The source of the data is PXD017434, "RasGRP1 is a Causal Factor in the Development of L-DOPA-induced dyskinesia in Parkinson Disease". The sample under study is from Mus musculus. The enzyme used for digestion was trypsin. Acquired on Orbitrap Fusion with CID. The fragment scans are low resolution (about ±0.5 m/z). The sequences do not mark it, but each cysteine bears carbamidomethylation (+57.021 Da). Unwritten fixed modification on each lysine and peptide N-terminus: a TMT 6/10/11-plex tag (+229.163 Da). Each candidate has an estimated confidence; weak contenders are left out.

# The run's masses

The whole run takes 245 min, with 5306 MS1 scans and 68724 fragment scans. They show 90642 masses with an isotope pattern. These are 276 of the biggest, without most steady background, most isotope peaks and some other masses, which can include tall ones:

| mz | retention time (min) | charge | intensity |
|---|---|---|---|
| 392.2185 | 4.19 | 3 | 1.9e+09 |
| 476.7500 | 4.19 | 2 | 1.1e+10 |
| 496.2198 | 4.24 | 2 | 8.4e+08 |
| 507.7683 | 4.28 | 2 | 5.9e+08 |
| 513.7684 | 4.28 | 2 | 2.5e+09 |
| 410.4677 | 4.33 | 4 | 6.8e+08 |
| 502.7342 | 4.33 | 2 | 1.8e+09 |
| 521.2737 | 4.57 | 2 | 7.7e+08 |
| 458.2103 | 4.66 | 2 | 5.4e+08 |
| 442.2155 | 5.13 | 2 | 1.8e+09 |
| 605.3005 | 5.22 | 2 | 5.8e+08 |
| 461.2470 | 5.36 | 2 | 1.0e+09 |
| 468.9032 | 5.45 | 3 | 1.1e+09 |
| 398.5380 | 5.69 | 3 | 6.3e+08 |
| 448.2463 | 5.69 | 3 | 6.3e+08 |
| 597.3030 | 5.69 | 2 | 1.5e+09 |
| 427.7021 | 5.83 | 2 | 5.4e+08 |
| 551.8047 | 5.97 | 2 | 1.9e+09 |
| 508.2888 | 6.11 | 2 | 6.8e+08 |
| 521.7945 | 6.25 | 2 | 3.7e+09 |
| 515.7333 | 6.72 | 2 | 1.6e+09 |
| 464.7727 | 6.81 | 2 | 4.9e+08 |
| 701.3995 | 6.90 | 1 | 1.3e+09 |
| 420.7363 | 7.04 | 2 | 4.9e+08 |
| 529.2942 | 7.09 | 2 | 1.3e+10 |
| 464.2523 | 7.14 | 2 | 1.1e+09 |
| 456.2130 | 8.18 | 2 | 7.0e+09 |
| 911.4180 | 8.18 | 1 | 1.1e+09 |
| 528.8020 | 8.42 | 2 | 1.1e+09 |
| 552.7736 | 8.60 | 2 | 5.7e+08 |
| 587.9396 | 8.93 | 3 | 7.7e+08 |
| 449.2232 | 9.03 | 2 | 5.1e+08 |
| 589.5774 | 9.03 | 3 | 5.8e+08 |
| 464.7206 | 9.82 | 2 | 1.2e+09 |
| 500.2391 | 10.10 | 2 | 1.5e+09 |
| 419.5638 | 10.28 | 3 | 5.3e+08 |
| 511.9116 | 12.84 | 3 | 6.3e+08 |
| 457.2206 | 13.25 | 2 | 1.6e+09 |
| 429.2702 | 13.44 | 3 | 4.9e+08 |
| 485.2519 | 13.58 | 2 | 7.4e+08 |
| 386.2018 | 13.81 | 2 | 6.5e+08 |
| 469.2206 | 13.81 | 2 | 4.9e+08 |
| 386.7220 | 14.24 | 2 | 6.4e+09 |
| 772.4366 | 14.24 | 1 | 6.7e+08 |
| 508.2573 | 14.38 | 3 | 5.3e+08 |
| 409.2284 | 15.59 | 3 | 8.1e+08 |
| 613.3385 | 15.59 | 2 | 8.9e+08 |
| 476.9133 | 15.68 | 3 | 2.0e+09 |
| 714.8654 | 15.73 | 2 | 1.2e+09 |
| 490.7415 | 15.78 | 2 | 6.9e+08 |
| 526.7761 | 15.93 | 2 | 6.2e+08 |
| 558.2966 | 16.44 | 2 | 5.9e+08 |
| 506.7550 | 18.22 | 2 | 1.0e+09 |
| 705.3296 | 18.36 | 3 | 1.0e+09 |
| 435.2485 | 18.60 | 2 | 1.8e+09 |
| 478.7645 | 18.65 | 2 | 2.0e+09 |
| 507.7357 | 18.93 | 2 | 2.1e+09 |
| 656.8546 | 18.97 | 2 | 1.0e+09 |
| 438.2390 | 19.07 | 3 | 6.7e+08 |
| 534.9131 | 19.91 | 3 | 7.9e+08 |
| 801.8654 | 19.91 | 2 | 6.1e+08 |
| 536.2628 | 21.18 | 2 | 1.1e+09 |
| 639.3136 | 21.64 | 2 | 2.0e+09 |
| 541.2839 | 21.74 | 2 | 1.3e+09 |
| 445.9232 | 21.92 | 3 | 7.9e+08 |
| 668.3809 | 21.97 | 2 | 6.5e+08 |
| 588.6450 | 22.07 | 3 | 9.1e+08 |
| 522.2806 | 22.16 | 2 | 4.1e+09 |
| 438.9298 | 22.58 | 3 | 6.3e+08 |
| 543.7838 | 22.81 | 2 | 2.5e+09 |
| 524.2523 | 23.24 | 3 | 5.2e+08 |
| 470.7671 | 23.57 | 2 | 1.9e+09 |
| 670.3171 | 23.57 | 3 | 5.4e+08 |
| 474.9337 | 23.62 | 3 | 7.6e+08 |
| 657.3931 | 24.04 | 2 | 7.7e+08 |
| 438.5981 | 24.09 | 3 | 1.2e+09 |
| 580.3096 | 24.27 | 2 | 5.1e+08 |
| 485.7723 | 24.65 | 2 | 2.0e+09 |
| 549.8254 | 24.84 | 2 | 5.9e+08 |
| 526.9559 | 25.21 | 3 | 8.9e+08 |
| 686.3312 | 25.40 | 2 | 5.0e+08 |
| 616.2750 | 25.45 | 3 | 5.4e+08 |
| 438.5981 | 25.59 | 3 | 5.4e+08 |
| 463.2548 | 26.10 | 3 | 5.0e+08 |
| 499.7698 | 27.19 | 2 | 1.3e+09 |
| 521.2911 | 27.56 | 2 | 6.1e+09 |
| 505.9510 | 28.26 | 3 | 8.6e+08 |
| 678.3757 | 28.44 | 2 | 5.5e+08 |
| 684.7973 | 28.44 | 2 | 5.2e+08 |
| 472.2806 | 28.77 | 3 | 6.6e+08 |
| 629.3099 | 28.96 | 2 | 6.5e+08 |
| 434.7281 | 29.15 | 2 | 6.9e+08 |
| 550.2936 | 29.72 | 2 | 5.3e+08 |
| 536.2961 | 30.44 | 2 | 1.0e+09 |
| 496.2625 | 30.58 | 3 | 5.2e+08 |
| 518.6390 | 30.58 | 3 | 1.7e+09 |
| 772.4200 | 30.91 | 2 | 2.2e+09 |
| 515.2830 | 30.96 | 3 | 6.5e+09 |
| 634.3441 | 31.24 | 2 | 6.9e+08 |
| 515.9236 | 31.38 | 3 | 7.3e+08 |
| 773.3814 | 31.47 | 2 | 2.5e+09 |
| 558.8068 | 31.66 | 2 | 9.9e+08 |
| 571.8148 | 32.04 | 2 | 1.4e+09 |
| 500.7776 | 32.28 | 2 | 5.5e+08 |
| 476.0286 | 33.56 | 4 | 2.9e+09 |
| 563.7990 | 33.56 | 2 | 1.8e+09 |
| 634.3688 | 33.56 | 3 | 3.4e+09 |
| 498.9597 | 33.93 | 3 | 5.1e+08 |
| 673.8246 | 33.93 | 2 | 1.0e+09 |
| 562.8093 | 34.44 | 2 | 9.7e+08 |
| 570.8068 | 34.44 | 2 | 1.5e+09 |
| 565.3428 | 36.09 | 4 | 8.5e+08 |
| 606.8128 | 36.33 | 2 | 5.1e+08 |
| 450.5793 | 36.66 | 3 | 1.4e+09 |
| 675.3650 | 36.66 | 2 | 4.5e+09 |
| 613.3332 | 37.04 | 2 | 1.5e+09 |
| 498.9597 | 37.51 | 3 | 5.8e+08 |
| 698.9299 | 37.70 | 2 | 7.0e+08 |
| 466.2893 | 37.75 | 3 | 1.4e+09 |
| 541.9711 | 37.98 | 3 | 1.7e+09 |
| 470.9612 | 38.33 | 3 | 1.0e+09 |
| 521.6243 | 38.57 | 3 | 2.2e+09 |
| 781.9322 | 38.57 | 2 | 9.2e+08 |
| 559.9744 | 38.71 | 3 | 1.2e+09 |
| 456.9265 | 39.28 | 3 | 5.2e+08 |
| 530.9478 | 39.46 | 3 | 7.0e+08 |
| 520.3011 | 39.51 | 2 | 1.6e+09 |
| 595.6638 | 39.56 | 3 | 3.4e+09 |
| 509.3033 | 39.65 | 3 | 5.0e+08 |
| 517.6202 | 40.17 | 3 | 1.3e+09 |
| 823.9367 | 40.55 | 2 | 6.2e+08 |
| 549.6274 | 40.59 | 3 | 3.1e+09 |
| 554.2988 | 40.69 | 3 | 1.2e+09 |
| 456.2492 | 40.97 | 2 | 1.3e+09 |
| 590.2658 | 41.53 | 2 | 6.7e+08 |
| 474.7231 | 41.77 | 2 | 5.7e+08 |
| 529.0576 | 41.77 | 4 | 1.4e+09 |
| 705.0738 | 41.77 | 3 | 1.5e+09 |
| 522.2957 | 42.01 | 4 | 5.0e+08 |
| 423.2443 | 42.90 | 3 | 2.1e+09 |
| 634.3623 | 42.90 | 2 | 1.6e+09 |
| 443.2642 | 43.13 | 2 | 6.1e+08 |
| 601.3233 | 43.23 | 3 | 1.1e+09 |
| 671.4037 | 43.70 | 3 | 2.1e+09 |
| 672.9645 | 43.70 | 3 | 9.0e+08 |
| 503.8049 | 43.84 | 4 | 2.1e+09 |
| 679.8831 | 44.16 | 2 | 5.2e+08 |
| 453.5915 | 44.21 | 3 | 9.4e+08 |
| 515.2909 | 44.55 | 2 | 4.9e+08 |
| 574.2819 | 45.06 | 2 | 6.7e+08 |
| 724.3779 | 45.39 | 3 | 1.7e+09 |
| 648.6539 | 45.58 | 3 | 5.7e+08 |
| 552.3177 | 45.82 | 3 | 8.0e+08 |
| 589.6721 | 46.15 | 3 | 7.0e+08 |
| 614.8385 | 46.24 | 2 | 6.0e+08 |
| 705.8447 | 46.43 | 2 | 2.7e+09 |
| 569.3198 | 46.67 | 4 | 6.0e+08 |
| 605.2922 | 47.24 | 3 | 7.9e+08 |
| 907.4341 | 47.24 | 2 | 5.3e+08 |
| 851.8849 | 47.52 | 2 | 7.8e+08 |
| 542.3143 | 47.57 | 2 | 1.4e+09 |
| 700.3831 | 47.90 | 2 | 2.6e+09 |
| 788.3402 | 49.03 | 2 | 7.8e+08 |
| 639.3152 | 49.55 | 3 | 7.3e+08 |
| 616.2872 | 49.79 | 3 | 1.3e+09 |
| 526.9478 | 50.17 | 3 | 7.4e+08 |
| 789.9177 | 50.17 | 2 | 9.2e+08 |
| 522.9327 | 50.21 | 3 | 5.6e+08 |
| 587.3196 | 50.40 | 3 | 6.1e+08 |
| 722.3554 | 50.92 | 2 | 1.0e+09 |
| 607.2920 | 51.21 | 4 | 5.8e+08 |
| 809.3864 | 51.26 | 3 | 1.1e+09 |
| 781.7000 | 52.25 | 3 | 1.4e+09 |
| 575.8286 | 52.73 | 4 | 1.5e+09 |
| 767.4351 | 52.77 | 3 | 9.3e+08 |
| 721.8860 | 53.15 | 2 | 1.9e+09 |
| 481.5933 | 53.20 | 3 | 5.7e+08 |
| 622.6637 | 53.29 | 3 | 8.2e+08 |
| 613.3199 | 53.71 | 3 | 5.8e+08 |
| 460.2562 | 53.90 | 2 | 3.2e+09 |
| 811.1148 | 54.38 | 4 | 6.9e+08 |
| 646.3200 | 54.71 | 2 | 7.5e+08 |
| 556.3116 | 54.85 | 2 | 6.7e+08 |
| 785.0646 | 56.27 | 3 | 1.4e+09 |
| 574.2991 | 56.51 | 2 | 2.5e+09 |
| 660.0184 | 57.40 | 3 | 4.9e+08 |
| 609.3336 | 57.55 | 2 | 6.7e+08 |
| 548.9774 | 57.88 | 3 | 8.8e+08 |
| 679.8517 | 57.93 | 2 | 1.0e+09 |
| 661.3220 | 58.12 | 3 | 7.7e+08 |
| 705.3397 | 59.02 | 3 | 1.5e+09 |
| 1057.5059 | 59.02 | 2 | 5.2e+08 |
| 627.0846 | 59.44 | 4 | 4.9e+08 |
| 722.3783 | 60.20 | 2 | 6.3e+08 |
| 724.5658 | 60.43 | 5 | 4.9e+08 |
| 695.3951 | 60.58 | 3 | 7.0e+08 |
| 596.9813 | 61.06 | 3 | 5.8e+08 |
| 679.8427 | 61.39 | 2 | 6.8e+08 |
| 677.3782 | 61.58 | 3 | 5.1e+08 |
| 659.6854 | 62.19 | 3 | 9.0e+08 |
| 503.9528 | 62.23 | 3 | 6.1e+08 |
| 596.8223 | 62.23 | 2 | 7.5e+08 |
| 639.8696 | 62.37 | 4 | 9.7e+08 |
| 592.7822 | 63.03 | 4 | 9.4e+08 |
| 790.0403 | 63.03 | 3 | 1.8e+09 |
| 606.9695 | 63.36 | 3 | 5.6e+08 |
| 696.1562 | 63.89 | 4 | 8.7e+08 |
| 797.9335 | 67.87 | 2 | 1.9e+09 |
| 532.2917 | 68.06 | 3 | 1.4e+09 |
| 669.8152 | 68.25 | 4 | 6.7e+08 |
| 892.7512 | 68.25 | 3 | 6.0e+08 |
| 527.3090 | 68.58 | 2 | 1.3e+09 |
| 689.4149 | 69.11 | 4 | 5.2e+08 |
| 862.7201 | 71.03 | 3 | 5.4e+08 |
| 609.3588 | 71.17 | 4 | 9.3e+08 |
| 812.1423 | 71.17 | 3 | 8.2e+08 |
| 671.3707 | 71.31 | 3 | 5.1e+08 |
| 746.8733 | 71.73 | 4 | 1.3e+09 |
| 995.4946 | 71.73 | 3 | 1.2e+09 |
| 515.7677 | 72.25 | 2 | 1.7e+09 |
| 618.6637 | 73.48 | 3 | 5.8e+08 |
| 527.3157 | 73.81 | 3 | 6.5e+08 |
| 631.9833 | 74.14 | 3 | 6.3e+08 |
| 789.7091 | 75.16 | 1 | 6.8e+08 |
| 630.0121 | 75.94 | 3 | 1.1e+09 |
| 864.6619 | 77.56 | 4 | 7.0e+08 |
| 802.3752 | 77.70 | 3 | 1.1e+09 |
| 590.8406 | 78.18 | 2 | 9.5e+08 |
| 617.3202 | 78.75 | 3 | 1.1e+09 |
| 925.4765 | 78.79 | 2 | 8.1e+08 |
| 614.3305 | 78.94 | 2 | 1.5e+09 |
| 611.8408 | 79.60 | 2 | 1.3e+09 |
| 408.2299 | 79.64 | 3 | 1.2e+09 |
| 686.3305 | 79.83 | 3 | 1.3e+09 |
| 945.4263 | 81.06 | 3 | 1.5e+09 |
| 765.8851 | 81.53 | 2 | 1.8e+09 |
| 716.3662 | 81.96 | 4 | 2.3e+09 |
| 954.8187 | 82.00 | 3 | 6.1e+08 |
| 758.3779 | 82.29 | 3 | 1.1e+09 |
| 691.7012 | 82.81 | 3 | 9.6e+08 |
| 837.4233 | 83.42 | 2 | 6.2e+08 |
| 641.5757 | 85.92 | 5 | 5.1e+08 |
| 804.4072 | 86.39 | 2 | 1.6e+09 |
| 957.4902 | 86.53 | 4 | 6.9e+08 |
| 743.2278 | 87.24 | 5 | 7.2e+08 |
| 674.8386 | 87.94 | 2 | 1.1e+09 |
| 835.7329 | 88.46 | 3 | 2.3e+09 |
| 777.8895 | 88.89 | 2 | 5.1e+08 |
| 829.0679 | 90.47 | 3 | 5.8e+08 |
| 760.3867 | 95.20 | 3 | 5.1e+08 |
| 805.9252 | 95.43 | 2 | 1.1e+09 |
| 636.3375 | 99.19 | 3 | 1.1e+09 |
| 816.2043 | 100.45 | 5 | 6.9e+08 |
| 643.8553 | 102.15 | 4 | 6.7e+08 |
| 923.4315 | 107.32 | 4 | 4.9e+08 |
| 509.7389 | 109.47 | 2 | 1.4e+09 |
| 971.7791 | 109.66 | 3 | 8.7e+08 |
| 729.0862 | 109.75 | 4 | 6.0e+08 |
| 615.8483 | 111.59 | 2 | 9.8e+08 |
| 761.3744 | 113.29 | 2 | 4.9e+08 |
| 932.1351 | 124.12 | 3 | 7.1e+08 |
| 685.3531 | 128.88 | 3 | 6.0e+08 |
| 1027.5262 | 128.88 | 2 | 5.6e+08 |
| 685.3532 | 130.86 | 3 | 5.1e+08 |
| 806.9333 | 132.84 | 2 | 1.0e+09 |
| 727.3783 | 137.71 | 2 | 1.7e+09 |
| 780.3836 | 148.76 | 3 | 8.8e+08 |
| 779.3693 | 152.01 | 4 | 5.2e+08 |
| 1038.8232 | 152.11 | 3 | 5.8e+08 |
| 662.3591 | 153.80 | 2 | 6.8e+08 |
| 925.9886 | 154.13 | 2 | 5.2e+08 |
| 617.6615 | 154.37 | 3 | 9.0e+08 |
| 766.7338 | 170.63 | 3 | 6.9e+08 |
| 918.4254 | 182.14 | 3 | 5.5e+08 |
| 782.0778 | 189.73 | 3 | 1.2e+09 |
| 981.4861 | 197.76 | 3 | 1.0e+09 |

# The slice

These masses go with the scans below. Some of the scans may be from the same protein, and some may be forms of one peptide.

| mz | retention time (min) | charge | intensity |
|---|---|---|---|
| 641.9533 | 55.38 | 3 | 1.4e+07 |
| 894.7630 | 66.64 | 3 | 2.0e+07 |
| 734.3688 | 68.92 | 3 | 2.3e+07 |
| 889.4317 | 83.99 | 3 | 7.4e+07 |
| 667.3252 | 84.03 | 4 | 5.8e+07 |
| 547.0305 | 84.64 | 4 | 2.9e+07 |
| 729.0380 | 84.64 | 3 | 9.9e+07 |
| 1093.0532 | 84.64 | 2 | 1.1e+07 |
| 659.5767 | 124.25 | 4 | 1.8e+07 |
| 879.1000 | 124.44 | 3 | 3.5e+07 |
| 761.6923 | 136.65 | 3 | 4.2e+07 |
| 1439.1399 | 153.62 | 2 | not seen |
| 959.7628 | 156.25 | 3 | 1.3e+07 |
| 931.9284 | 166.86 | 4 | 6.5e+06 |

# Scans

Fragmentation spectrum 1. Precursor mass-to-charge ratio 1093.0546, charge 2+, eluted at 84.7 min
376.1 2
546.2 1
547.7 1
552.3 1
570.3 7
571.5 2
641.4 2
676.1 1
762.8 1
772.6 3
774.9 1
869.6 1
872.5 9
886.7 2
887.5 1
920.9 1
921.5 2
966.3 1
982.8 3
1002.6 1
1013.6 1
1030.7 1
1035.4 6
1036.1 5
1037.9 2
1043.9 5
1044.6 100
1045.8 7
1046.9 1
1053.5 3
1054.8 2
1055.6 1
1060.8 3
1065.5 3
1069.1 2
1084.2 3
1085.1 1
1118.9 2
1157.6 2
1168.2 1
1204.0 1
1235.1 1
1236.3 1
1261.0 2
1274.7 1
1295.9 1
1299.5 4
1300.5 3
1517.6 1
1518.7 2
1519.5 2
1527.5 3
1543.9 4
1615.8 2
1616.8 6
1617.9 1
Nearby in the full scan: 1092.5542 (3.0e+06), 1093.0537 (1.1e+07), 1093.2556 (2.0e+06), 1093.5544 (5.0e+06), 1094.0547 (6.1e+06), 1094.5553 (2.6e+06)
Peaks accounted for:
m/z 570.3: y3 +PPK
m/z 772.6: y5 +MA
m/z 1299.5: b7
m/z 1527.5: b9-NH3
m/z 1084.2: p-H2O^2+
m/z 571.5: y3 13C
m/z 1300.5: b7 13C
Best candidate: DMSPS(ph)KDNMAPPK - moderate, 65%; DMS(ph)PSKDNMAPPK - very weak, 25%
The site of the modification is ambiguous.

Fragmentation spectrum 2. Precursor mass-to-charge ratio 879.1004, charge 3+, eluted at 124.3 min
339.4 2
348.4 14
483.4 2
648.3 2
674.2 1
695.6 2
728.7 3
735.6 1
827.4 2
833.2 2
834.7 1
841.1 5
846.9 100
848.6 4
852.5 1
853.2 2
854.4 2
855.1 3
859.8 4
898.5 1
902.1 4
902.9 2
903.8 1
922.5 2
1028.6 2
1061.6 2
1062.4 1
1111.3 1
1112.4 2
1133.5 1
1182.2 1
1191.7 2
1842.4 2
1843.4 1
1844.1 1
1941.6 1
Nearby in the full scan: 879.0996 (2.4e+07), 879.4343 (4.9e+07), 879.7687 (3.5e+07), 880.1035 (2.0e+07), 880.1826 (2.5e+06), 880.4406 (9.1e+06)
Peaks accounted for:
m/z 695.6: y6
m/z 348.4: y6^2+
m/z 902.1: y16^2+
m/z 483.4: b3-H3PO4
m/z 846.9: p-H3PO4^3+
Best candidate: ALS(ph)HDSIFFPESGQDPARPVR - strong, 90%

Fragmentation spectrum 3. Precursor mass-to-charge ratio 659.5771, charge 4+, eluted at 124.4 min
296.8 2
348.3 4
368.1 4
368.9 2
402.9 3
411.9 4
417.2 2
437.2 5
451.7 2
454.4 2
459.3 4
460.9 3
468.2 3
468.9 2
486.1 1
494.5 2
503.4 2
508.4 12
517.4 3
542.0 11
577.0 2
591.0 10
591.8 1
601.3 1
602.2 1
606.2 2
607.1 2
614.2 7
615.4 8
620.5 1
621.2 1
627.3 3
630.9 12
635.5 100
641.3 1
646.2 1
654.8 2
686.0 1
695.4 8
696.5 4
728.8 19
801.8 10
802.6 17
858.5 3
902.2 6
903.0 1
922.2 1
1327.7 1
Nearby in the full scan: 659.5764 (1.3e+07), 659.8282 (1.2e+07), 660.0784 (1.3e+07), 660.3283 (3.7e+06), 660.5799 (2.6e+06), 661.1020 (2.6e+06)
Peaks accounted for:
m/z 695.4: y6
m/z 348.3: y6^2+
m/z 437.2: y12^3+
m/z 801.8: y14^2+ +FF
m/z 858.5: y15^2+ +I
m/z 517.4: b7^2+
m/z 591.0: b8^2+ +F
m/z 368.1: b5-H3PO4^2+
m/z 411.9: b6-H3PO4^2+
m/z 468.2: b7-H3PO4^2+
m/z 508.4: b7-H2O^2+
m/z 615.4: b9-H3PO4^2+
m/z 542.0: y10^2+ or b8-H3PO4^2+
m/z 728.8: y13^2+ or b11-H3PO4^2+
m/z 635.5: p-H3PO4^4+
m/z 696.5: y6 13C
Best candidate: ALS(ph)HDSIFFPESGQDPARPVR - strong, 95%

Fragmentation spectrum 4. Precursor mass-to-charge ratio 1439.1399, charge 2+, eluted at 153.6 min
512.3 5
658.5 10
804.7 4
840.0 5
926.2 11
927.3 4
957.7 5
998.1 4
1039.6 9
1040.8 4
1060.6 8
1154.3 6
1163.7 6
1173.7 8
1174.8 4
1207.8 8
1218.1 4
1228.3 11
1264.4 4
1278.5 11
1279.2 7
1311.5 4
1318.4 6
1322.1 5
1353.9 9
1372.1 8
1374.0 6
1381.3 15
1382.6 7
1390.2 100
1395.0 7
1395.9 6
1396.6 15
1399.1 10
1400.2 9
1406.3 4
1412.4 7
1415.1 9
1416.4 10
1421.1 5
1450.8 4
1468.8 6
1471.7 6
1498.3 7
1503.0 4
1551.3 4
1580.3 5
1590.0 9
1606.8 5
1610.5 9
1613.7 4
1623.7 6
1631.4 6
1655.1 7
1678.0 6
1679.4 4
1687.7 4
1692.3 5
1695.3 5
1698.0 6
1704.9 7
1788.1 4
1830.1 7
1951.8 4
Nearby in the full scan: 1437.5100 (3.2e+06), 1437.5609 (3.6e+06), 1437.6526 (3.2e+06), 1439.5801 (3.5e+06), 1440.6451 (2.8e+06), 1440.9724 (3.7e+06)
Peaks accounted for:
m/z 658.5: b4
m/z 957.7: b7 +AVE
m/z 1590.0: b13
m/z 1704.9: b14 +D
m/z 1606.8: y14-H3PO4
m/z 1687.7: y14-NH3
m/z 1951.8: y17-H3PO4
m/z 1207.8: y21-H2O^2+
m/z 1390.2: p-H3PO4^2+
Best candidate: SEVIAVEESGPVYDS(ph)EDELEESR - moderate, 80%; SEVIAVEESGPVYDSEDELEES(ph)R - very weak, 10%
The site of the modification is ambiguous.

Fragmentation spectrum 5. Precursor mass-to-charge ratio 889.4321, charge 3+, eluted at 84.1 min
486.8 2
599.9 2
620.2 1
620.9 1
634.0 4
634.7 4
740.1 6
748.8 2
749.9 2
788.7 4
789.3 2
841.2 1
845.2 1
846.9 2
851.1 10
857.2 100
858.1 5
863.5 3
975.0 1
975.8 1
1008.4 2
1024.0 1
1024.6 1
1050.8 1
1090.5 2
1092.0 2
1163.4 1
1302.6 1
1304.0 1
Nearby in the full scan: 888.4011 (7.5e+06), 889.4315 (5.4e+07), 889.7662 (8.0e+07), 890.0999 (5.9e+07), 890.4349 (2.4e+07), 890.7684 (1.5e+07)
Peaks accounted for:
m/z 1090.5: y10
m/z 486.8: b7^2+
m/z 634.0: b10-H3PO4^2+
m/z 740.1: b12-H3PO4^2+
m/z 857.2: p-H3PO4^3+
Best candidate: ILVSSSRPQS(ph)PDHMSDASISSR - moderate, 75%

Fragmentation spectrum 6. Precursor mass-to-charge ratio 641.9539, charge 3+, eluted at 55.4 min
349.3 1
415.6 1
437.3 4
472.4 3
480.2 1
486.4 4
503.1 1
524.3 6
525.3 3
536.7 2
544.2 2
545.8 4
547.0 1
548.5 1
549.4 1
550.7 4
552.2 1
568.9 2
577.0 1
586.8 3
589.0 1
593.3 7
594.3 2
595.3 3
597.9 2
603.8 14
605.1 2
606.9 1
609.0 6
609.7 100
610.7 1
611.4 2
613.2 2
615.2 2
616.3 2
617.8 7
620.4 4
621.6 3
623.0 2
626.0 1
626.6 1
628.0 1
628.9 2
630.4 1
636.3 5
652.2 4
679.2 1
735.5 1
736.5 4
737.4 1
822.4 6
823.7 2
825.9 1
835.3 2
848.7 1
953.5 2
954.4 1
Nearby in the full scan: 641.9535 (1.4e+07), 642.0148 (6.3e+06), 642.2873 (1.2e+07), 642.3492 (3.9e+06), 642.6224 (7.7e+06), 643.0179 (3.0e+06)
Peaks accounted for:
m/z 620.4: y6
m/z 822.4: y8 +SD
m/z 545.8: y10^2+ +HM
m/z 486.4: b6^2+
m/z 524.3: b3-H3PO4
m/z 736.5: b5-H3PO4
m/z 609.7: p-H3PO4^3+
m/z 737.4: b5-H3PO4 13C
Best candidate: PQS(ph)PDHMSDASISSR - very strong, 99%

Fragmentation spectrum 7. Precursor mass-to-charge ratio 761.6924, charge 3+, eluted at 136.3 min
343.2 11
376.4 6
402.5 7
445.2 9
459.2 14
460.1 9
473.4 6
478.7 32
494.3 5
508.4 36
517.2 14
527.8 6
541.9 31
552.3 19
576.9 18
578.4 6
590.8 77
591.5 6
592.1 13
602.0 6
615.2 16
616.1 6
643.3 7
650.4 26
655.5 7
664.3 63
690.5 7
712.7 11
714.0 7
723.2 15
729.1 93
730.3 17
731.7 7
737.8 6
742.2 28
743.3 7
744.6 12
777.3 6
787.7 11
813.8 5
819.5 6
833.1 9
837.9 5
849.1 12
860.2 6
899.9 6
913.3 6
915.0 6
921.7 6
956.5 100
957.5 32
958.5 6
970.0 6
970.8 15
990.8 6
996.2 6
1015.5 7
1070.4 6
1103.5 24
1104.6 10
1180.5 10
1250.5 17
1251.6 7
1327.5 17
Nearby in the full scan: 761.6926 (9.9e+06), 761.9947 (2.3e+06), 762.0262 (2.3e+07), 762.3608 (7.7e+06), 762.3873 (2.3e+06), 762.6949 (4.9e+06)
Against scan 3, the neutral mass is about 352.22 Da lighter. Shared peaks include that scan's b7^2+ and b8^2+. Moved by the same mass: scan 3's y6 to 343.2 (y3 here).
Peaks accounted for:
m/z 343.2: y3 +PAR
m/z 643.3: y6 +GQD
m/z 730.3: y7 +S
m/z 956.5: y9 +PE
m/z 478.7: y9^2+
m/z 1103.5: y10 +F
m/z 552.3: y10^2+
m/z 1250.5: y11 +F
m/z 517.2: b7^2+
m/z 1180.5: b8 +F
m/z 590.8: b8^2+
m/z 1327.5: b9 +F
m/z 664.3: b9^2+
m/z 712.7: b10^2+ +P
m/z 777.3: b11^2+ +E
m/z 1015.5: b7-H2O
m/z 541.9: b8-H3PO4^2+
m/z 970.8: b16-H3PO4^2+ or b15^2+
m/z 729.1: p-H3PO4^3+
m/z 957.5: y9 13C
m/z 1104.6: y10 13C
m/z 1251.6: y11 13C
Best candidate: ALS(ph)HDSIFFPESGQDPAR - moderate, 75%; ALSHDS(ph)IFFPESGQDPAR - very weak, 25%
The site of the modification is ambiguous.

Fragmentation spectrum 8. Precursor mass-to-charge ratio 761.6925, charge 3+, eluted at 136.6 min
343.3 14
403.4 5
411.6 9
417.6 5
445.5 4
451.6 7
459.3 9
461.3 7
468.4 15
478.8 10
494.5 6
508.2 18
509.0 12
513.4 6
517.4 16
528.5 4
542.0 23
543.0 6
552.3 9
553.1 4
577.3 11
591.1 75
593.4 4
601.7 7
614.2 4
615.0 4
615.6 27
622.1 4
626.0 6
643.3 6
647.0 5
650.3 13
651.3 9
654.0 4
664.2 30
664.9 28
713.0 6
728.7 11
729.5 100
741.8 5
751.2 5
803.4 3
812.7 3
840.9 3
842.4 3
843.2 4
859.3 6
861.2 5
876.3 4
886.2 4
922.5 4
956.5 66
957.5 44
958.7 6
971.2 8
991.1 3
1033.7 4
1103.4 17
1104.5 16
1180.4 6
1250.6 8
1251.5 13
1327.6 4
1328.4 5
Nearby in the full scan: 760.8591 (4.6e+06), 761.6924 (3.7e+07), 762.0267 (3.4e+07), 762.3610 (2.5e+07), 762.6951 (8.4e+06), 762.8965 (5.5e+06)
Peaks accounted for:
m/z 343.3: y3 +PAR
m/z 643.3: y6 +GQD
m/z 859.3: y8 +ES
m/z 956.5: y9 +P
m/z 478.8: y9^2+
m/z 1103.4: y10 +F
m/z 552.3: y10^2+
m/z 1250.6: y11 +F
m/z 626.0: y11^2+
m/z 1033.7: b7
m/z 517.4: b7^2+
m/z 1180.4: b8 +F
m/z 591.1: b8^2+
m/z 1327.6: b9 +F
m/z 713.0: b10^2+ +P
m/z 971.2: b15^2+
m/z 842.4: y8-NH3
m/z 411.6: b6-H3PO4^2+
m/z 468.4: b7-H3PO4^2+
m/z 542.0: b8-H3PO4^2+
m/z 615.6: b9-H3PO4^2+
m/z 728.7: b11-H3PO4^2+
m/z 664.2: b10-H3PO4^2+ or b9^2+
m/z 729.5: p-H3PO4^3+
m/z 957.5: y9 13C
Best candidate: ALS(ph)HDSIFFPESGQDPAR - weak, 50%; ALSHDS(ph)IFFPESGQDPAR - weak, 50%
The site of the modification is ambiguous.

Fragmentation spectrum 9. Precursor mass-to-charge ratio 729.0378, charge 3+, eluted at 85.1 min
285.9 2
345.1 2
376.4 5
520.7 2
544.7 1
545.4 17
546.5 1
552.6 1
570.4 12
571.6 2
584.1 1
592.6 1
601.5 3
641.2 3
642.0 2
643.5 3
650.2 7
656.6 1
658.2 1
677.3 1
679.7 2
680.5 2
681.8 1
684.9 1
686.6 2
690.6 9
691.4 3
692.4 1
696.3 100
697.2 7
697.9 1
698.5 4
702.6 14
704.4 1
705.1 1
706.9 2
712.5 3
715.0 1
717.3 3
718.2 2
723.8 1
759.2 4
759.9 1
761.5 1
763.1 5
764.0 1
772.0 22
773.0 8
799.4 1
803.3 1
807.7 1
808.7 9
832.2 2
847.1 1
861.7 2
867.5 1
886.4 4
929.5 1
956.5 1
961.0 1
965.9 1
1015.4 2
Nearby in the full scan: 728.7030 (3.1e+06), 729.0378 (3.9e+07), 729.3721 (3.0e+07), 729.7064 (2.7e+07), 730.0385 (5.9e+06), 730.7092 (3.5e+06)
Peaks accounted for:
m/z 376.4: y1 +K
m/z 570.4: y3 +PP
m/z 886.4: y6 +NMA
m/z 679.7: y8^2+ +KD
m/z 772.0: y10^2+ +PS
m/z 650.2: b7^2+
m/z 808.7: b10^2+ +NMA
m/z 763.1: y10-H2O^2+
m/z 545.4: b3-H3PO4
m/z 601.5: b7-H3PO4^2+
m/z 698.5: b8-H2O^2+
m/z 759.2: b10-H3PO4^2+
m/z 696.3: p-H3PO4^3+
m/z 546.5: b3-H3PO4 13C
m/z 571.6: y3 13C
Best candidate: DMS(ph)PSKDNMAPPK - strong, 85%; DMSPS(ph)KDNMAPPK - very weak, 15%
The site of the modification is ambiguous.

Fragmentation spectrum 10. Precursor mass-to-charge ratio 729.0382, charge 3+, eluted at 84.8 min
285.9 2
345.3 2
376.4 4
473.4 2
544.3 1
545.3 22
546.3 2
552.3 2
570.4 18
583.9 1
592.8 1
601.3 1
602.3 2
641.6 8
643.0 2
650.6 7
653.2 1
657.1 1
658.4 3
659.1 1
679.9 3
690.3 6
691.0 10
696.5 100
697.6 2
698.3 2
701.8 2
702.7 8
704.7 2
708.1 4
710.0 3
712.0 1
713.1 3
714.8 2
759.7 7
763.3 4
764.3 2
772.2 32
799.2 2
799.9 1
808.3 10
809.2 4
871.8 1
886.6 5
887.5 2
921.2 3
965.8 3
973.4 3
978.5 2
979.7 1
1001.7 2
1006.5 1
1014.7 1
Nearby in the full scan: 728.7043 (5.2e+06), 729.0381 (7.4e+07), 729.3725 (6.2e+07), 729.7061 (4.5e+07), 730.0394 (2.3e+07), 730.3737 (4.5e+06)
The same precursor as scan 9 and at about the same time. Recurring here: that scan's b7^2+, y1, y3, y6, y8^2+ and y10^2+.
Peaks accounted for:
m/z 376.4: y1 +K
m/z 570.4: y3 +PP
m/z 886.6: y6 +NMA
m/z 679.9: y8^2+ +KD
m/z 772.2: y10^2+ +PS
m/z 921.2: y12^2+ +MS(ph)
m/z 650.6: b7^2+
m/z 545.3: b3-H3PO4
m/z 658.4: b8-H3PO4^2+
m/z 759.7: b10-H3PO4^2+
m/z 808.3: b11-H3PO4^2+ or b10^2+
m/z 696.5: p-H3PO4^3+
m/z 546.3: b3-H3PO4 13C
m/z 887.5: y6 13C
Best candidate: DMS(ph)PSKDNMAPPK - strong, 85%; DMSPS(ph)KDNMAPPK - very weak, 10%
The site of the modification is ambiguous.

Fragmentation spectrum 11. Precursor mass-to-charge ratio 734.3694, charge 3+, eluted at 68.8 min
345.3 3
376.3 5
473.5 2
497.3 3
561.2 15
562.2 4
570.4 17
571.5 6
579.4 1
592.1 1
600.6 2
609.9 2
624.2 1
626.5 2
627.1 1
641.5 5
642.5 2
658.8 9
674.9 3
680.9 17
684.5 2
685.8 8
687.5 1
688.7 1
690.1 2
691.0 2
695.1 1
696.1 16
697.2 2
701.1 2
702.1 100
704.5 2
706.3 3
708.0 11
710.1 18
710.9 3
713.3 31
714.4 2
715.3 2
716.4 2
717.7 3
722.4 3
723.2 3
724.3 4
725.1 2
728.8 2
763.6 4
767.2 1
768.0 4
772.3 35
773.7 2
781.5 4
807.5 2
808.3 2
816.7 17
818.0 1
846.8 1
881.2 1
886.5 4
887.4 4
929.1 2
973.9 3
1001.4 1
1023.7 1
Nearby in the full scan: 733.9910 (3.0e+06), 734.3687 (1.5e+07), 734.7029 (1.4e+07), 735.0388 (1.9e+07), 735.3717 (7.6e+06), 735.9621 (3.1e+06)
Against scan 10, this peptide measures about 15.99 Da heavier. Shared peaks include that scan's y1, y3 and y6. Moved by the same mass, divided by the ion's charge: that scan's b7^2+ to 658.8, y12^2+ to 929.1.
Peaks accounted for:
m/z 376.3: y1 +K
m/z 570.4: y3 +PP
m/z 641.5: y4 +A
m/z 772.3: y5 +M
m/z 886.5: y6 +N
m/z 929.1: y12^2+
m/z 345.3: b1 +D
m/z 658.8: b7^2+
m/z 816.7: b10^2+ +NMA
m/z 561.2: b3-H2O
m/z 702.1: p-H3PO4^3+
m/z 562.2: b3-H2O 13C
m/z 571.5: y3 13C
m/z 642.5: y4 13C
Best candidate: DM(ox)SPS(ph)KDNMAPPK - moderate, 75%; DM(ox)S(ph)PSKDNMAPPK - very weak, 20%
The site of the modification is ambiguous.

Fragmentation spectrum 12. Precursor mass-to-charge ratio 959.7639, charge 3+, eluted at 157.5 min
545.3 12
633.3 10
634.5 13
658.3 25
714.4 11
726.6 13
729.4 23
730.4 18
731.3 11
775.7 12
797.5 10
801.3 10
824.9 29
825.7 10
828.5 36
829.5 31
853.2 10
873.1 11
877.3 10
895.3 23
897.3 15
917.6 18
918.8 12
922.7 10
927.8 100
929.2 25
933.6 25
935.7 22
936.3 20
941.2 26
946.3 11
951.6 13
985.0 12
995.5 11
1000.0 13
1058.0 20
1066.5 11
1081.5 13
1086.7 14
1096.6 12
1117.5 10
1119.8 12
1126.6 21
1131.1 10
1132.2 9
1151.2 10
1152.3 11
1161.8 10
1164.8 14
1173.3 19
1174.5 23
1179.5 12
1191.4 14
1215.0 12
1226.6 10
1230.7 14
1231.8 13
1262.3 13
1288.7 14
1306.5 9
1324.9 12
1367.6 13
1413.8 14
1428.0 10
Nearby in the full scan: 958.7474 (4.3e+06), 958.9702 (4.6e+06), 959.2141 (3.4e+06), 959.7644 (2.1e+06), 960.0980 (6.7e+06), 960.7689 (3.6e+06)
Peaks accounted for:
m/z 633.3: y5
m/z 877.3: y7 +DE
m/z 1173.3: y9 +S(ph)E
m/z 545.3: b3 +SEV
m/z 658.3: b4 +I
m/z 729.4: b5 +A
m/z 828.5: b6 +V
m/z 1086.7: b8 +EE
m/z 1230.7: b10 +SG
m/z 936.3: b15^2+
m/z 1179.5: b19^2+
m/z 775.7: y12^2+ or y13-H3PO4^2+
m/z 853.2: b14^2+ or y14^2+
m/z 1231.8: b10 13C
Best candidate: SEVIAVEESGPVYDS(ph)EDELEESR - moderate, 70%; SEVIAVEESGPVY(ph)DSEDELEESR - very weak, 25%
The site of the modification is ambiguous.

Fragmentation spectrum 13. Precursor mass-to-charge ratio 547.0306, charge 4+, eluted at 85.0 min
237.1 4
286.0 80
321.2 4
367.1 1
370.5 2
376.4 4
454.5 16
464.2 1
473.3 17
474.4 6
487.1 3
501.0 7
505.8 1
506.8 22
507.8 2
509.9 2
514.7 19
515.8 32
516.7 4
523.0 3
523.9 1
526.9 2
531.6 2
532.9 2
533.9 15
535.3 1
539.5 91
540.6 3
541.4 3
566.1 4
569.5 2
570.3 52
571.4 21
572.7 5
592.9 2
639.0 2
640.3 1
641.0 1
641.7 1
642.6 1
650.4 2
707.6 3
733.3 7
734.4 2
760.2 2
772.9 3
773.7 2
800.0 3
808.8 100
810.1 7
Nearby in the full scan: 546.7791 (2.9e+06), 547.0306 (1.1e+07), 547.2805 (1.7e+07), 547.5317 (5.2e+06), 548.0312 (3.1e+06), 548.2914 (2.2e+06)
Same neutral mass as scan 9, in a different charge state and at about the same time. Shared peaks include scan 9's b10^2+, y1 and y3.
Peaks accounted for:
m/z 376.4: y1 +K
m/z 473.3: y2 +P
m/z 570.3: y3 +P
m/z 286.0: y3^2+
m/z 592.9: b6^2+
m/z 707.6: b8^2+ +DN
m/z 772.9: b9^2+ +M
m/z 808.8: b10^2+ +A
m/z 474.4: y2 13C
m/z 571.4: y3 13C
Best candidate: DMS(ph)PSKDNMAPPK - strong, 90%; DMSPS(ph)KDNMAPPK - very weak, 10%
The site of the modification is ambiguous.

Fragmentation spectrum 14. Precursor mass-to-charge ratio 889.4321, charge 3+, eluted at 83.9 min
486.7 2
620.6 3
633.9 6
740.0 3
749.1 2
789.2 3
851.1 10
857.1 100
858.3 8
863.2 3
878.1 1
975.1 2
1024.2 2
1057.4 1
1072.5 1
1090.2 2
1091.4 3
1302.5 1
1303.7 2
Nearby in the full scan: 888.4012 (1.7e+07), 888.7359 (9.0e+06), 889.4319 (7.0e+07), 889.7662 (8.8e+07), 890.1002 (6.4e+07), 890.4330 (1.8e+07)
Peaks accounted for:
m/z 620.6: y6
m/z 1302.5: y12
m/z 486.7: b7^2+
m/z 789.2: b12^2+
m/z 633.9: b10-H3PO4^2+
m/z 740.0: b12-H3PO4^2+
m/z 857.1: p-H3PO4^3+
Best candidate: ILVSSSRPQS(ph)PDHMSDASISSR - moderate, 70%; ILVSSS(ph)RPQSPDHMSDASISSR - very weak, 5%; ILVS(ph)SSRPQSPDHMSDASISSR - very weak, 5%; ILVSS(ph)SRPQSPDHMSDASISSR - very weak, 5%
The site of the modification is ambiguous.

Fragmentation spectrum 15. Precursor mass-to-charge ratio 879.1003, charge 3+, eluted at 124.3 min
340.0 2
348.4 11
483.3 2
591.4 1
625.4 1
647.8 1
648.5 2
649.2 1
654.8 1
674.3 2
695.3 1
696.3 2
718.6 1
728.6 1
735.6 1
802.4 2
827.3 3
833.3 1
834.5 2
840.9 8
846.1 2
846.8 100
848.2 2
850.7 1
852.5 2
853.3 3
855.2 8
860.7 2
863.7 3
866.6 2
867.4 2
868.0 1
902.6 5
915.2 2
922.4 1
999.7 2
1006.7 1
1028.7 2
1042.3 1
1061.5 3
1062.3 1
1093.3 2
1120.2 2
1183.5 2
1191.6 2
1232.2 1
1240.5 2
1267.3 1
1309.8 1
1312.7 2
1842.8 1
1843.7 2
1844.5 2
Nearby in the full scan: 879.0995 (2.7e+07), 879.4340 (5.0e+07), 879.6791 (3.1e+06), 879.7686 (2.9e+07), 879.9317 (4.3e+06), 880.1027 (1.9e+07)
Peaks accounted for:
m/z 348.4: y6^2+
m/z 1842.8: b15-H3PO4
m/z 846.8: p-H3PO4^3+
m/z 1843.7: b15-H3PO4 13C
Best candidate: ALS(ph)HDSIFFPESGQDPARPVR - strong, 85%

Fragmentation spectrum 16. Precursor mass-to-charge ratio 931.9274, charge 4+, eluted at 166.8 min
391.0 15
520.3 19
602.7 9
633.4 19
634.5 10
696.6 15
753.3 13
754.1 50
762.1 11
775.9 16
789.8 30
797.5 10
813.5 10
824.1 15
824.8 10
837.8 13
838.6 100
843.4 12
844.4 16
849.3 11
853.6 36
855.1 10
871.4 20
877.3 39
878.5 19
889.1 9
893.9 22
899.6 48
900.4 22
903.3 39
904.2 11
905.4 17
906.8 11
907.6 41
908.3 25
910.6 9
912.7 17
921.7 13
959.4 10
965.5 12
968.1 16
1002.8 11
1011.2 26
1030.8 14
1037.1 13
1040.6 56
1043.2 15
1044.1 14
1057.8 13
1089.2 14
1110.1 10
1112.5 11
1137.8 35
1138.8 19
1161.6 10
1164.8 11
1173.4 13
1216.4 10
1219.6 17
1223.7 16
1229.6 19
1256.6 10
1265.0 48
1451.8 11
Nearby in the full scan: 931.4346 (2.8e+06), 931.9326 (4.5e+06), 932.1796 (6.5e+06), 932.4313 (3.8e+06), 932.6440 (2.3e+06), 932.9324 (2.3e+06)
Peaks accounted for:
m/z 520.3: y4
m/z 633.4: y5 +L
m/z 877.3: y7 +DE
m/z 1173.4: y9 +S(ph)E
m/z 1451.8: y11 +YD
m/z 1164.8: b6
m/z 838.6: b11^2+
m/z 903.3: b12^2+ +E
m/z 1011.2: b14^2+ +ES
m/z 1137.8: b17^2+ +GPV
m/z 1219.6: b18^2+ +Y
m/z 789.8: b11-H3PO4^2+
m/z 1030.8: b15-H2O^2+
m/z 907.6: p-H3PO4^4+
m/z 634.5: y5 13C
Best candidate: QNPAKS(ph)EVIAVEESGPVYDS(ph)EDELEESR - strong, 85%; QNPAKS(ph)EVIAVEESGPVY(ph)DSEDELEESR - very weak, 10%
The site of the modification is ambiguous.

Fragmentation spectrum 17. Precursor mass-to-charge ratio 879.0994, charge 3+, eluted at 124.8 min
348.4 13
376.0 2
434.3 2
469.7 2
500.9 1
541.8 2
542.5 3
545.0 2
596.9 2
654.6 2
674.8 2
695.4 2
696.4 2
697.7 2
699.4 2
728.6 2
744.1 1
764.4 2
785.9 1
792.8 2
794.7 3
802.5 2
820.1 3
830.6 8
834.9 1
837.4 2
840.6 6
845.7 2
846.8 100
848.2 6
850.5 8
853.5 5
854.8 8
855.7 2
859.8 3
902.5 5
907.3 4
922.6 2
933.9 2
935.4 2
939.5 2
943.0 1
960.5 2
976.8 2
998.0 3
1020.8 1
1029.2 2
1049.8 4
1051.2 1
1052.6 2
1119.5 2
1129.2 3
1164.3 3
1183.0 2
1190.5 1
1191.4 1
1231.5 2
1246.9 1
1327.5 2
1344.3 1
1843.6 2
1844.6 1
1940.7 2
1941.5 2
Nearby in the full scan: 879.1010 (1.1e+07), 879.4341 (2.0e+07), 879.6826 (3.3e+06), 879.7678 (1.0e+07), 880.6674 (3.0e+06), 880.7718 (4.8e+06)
Peaks accounted for:
m/z 348.4: y6^2+
m/z 902.5: b6-H2O
m/z 935.4: b7-H3PO4
m/z 840.6: b13-H2O^2+
m/z 846.8: p-H3PO4^3+
Best candidate: ALSHDS(ph)IFFPESGQDPARPVR - weak, 50%; ALS(ph)HDSIFFPESGQDPARPVR - very weak, 35%
The site of the modification is ambiguous.

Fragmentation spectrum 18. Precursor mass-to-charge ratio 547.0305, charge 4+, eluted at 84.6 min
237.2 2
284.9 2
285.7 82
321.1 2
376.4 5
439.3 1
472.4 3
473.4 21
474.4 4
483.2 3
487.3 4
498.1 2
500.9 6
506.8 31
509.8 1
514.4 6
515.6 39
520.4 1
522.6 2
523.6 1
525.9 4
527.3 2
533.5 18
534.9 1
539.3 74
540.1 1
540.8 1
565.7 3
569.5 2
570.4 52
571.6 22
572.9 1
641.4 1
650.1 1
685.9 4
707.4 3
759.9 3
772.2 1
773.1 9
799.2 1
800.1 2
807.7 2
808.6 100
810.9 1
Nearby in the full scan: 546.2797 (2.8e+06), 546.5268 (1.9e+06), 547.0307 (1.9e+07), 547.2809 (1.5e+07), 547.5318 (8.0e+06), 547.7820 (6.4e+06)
The same precursor as scan 13 and at about the same time. Recurring here: that scan's b8^2+, b9^2+, b10^2+, y1, y2, y3 and y3^2+.
Peaks accounted for:
m/z 376.4: y1 +K
m/z 473.4: y2 +P
m/z 237.2: y2^2+
m/z 570.4: y3 +P
m/z 285.7: y3^2+
m/z 707.4: b8^2+
m/z 773.1: b9^2+ +M
m/z 808.6: b10^2+ +A
m/z 759.9: b10-H3PO4^2+
m/z 474.4: y2 13C
m/z 571.6: y3 13C
Best candidate: DMS(ph)PSKDNMAPPK - moderate, 80%; DMSPS(ph)KDNMAPPK - very weak, 15%
The site of the modification is ambiguous.

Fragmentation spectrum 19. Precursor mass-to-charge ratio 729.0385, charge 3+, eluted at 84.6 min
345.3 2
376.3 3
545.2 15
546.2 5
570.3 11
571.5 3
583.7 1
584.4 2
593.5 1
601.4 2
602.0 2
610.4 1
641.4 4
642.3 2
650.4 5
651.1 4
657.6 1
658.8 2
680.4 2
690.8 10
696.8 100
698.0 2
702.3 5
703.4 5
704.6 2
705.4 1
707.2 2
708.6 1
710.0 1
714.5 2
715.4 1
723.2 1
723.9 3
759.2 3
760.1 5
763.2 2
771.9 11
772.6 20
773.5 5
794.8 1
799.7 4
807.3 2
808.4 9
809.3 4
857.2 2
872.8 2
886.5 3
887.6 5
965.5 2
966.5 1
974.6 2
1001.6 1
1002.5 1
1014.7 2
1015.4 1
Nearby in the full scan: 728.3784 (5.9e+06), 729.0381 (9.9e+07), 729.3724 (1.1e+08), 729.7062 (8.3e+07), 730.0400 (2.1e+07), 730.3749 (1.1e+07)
Same neutral mass as scan 13, in a different charge state and at about the same time. Shared peaks include scan 13's b8^2+, y1 and y3.
Peaks accounted for:
m/z 376.3: y1 +K
m/z 570.3: y3 +PP
m/z 641.4: y4 +A
m/z 886.5: y6 +NM
m/z 1001.6: y7 +D
m/z 771.9: y10^2+ +PSK
m/z 650.4: b7^2+
m/z 707.2: b8^2+ +N
m/z 545.2: b3-H3PO4
m/z 601.4: b7-H3PO4^2+
m/z 696.8: p-H3PO4^3+
m/z 546.2: b3-H3PO4 13C
m/z 571.5: y3 13C
Best candidate: DMS(ph)PSKDNMAPPK - very strong, 98%

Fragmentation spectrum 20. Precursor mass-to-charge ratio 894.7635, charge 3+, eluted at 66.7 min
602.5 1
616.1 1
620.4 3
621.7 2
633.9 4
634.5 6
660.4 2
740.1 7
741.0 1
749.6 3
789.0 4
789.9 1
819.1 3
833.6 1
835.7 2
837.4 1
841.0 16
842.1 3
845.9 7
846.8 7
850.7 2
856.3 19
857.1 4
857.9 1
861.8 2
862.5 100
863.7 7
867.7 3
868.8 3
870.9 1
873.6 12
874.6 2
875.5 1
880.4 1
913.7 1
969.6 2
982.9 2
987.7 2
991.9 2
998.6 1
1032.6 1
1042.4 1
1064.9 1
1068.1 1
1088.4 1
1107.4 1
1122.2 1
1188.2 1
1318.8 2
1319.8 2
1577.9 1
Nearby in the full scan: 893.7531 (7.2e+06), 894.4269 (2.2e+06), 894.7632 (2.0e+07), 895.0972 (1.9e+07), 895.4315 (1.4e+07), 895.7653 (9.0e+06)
Peaks accounted for:
m/z 620.4: y6
m/z 1318.8: y12
m/z 856.3: y15^2+ +PQS(ph)
m/z 789.0: b12^2+
m/z 633.9: b10-H3PO4^2+
m/z 740.1: b12-H3PO4^2+
m/z 982.9: b16-H3PO4^2+
m/z 862.5: p-H3PO4^3+
Best candidate: ILVSSSRPQS(ph)PDHM(ox)SDASISSR - moderate, 70%; ILVSSS(ph)RPQSPDHM(ox)SDASISSR - very weak, 5%; ILVS(ph)SSRPQSPDHM(ox)SDASISSR - very weak, 5%; ILVSS(ph)SRPQSPDHM(ox)SDASISSR - very weak, 5%
The site of the modification is ambiguous.

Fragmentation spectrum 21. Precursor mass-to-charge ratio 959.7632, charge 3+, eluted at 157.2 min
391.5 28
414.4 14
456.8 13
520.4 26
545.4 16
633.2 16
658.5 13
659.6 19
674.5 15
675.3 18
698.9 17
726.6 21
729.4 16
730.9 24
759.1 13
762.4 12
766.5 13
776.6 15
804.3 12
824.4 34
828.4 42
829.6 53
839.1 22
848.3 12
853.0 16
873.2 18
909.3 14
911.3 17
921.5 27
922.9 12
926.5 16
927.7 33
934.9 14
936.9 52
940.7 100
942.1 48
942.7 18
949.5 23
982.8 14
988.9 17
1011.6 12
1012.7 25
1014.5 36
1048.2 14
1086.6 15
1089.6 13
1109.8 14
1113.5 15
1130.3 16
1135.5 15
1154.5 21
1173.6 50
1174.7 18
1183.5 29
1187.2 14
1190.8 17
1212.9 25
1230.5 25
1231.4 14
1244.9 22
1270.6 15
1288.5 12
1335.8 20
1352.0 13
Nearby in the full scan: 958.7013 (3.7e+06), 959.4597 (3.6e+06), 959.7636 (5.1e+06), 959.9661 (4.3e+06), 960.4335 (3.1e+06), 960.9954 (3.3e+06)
Peaks accounted for:
m/z 391.5: y3 +ESR
m/z 520.4: y4 +E
m/z 633.2: y5 +L
m/z 762.4: y6 +E
m/z 1288.5: y10
m/z 726.6: y11^2+ +Y
m/z 824.4: y13^2+ +PV
m/z 545.4: b3 +SEV
m/z 658.5: b4 +I
m/z 729.4: b5 +A
m/z 828.4: b6 +V
m/z 1086.6: b8 +EE
m/z 936.9: b15^2+
m/z 1270.6: y10-H2O
m/z 853.0: y14^2+ or b14^2+
m/z 1173.6: y9 or b9
Best candidate: SEVIAVEESGPVYDS(ph)EDELEESR - strong, 90%; SEVIAVEESGPVY(ph)DSEDELEESR - very weak, 5%
The site of the modification is ambiguous.

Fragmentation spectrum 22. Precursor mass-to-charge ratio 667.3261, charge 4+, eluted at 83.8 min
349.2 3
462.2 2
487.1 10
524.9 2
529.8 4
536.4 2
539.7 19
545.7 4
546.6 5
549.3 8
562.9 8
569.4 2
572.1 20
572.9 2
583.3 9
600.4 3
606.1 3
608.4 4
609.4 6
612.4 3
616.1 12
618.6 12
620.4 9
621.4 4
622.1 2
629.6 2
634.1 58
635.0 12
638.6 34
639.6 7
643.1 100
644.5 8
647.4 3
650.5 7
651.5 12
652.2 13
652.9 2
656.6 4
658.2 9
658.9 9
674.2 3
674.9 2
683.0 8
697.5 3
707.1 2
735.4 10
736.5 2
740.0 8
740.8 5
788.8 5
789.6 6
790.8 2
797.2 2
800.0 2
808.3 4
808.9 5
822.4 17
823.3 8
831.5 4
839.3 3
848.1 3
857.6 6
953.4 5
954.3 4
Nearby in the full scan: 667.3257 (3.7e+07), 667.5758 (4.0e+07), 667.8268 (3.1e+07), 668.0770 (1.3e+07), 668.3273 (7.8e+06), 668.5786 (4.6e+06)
Peaks accounted for:
m/z 349.2: y3 +SSR
m/z 462.2: y4 +I
m/z 549.3: y5 +S
m/z 620.4: y6 +A
m/z 822.4: y8 +SD
m/z 953.4: y9 +M
m/z 652.2: y12^2+ +PDH
m/z 487.1: b7^2+
m/z 572.1: b13^3+
m/z 634.1: b10-H3PO4^2+
m/z 740.0: b12-H3PO4^2+
m/z 583.3: b14-H3PO4^3+
m/z 735.4: y7 or y13^2+
m/z 643.1: p-H3PO4^4+
m/z 621.4: y6 13C
m/z 823.3: y8 13C
Best candidate: ILVSSSRPQS(ph)PDHMSDASISSR - strong, 85%

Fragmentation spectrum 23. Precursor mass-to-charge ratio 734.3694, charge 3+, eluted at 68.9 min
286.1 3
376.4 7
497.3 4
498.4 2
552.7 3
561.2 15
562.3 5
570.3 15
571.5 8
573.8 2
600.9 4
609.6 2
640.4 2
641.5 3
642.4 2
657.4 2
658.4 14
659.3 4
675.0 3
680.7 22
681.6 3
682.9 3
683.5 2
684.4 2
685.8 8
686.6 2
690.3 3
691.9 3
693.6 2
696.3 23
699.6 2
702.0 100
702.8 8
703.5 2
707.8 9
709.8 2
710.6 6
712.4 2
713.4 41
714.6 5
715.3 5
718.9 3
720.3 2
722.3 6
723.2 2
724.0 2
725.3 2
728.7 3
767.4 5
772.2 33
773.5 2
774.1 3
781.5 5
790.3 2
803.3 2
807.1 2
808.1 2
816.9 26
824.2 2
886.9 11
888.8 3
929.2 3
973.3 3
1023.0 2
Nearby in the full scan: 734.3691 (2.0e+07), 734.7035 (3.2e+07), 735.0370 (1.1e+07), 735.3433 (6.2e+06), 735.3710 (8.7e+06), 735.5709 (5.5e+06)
Compared with scan 19, this peptide measures about 15.99 Da heavier. Shared peaks include scan 19's y1, y3, y4 and y10^2+.
Peaks accounted for:
m/z 376.4: y1 +K
m/z 570.3: y3 +PP
m/z 641.5: y4 +A
m/z 772.2: y10^2+
m/z 929.2: y12^2+ +M(ox)S(ph)
m/z 600.9: b6^2+
m/z 561.2: b3-H3PO4
m/z 609.6: b7-H3PO4^2+
m/z 767.4: b10-H3PO4^2+
m/z 658.4: b7^2+ or b4-H3PO4
m/z 702.0: p-H3PO4^3+
m/z 562.3: b3-H3PO4 13C
m/z 571.5: y3 13C
Best candidate: DM(ox)S(ph)PSKDNMAPPK - strong, 90%; DM(ox)SPS(ph)KDNMAPPK - very weak, 5%
The site of the modification is ambiguous.

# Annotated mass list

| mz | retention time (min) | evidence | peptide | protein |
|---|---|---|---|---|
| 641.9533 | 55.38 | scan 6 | PQS(ph)PDHMSDASISSR | Cracdl |
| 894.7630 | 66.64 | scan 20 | ILVSSSRPQS(ph)PDHM(ox)SDASISSR (site uncertain) | Cracdl |
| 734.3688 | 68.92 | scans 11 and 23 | DM(ox)S(ph)PSKDNMAPPK (site uncertain) | Cracdl |
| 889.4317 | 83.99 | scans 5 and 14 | ILVSSSRPQS(ph)PDHMSDASISSR (uncertain) | Cracdl, if the peptide is right |
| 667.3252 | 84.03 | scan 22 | ILVSSSRPQS(ph)PDHMSDASISSR | Cracdl |
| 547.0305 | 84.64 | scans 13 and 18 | DMS(ph)PSKDNMAPPK (site uncertain) | Cracdl |
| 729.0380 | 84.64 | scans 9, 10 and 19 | DMS(ph)PSKDNMAPPK | Cracdl |
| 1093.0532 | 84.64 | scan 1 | DMSPS(ph)KDNMAPPK (site uncertain) | Cracdl |
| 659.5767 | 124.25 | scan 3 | ALS(ph)HDSIFFPESGQDPARPVR | Cracdl |
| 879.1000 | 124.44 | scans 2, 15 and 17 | ALS(ph)HDSIFFPESGQDPARPVR | Cracdl |
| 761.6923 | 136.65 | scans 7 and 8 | ALS(ph)HDSIFFPESGQDPAR (site uncertain) | Cracdl |
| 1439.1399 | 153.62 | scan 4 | SEVIAVEESGPVYDS(ph)EDELEESR (site uncertain) | Cracdl |
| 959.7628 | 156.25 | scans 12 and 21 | SEVIAVEESGPVYDS(ph)EDELEESR (site uncertain) | Cracdl |
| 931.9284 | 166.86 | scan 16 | QNPAKS(ph)EVIAVEESGPVYDS(ph)EDELEESR (site uncertain) | Cracdl |

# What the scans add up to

- Scans 1, 2, 3, 4, 6, 7, 8, 9, 10, 11, 12, 13, 14, 15, 16, 17, 18, 19, 20, 21, 22 and 23: 7 peptides of Capping protein inhibiting regulator of actin like (Cracdl, E9Q3M9). These scans cover residues 56-83, 90-110, 180-201 and 463-475 of its 1175 residues. Scan 5 may belong here too.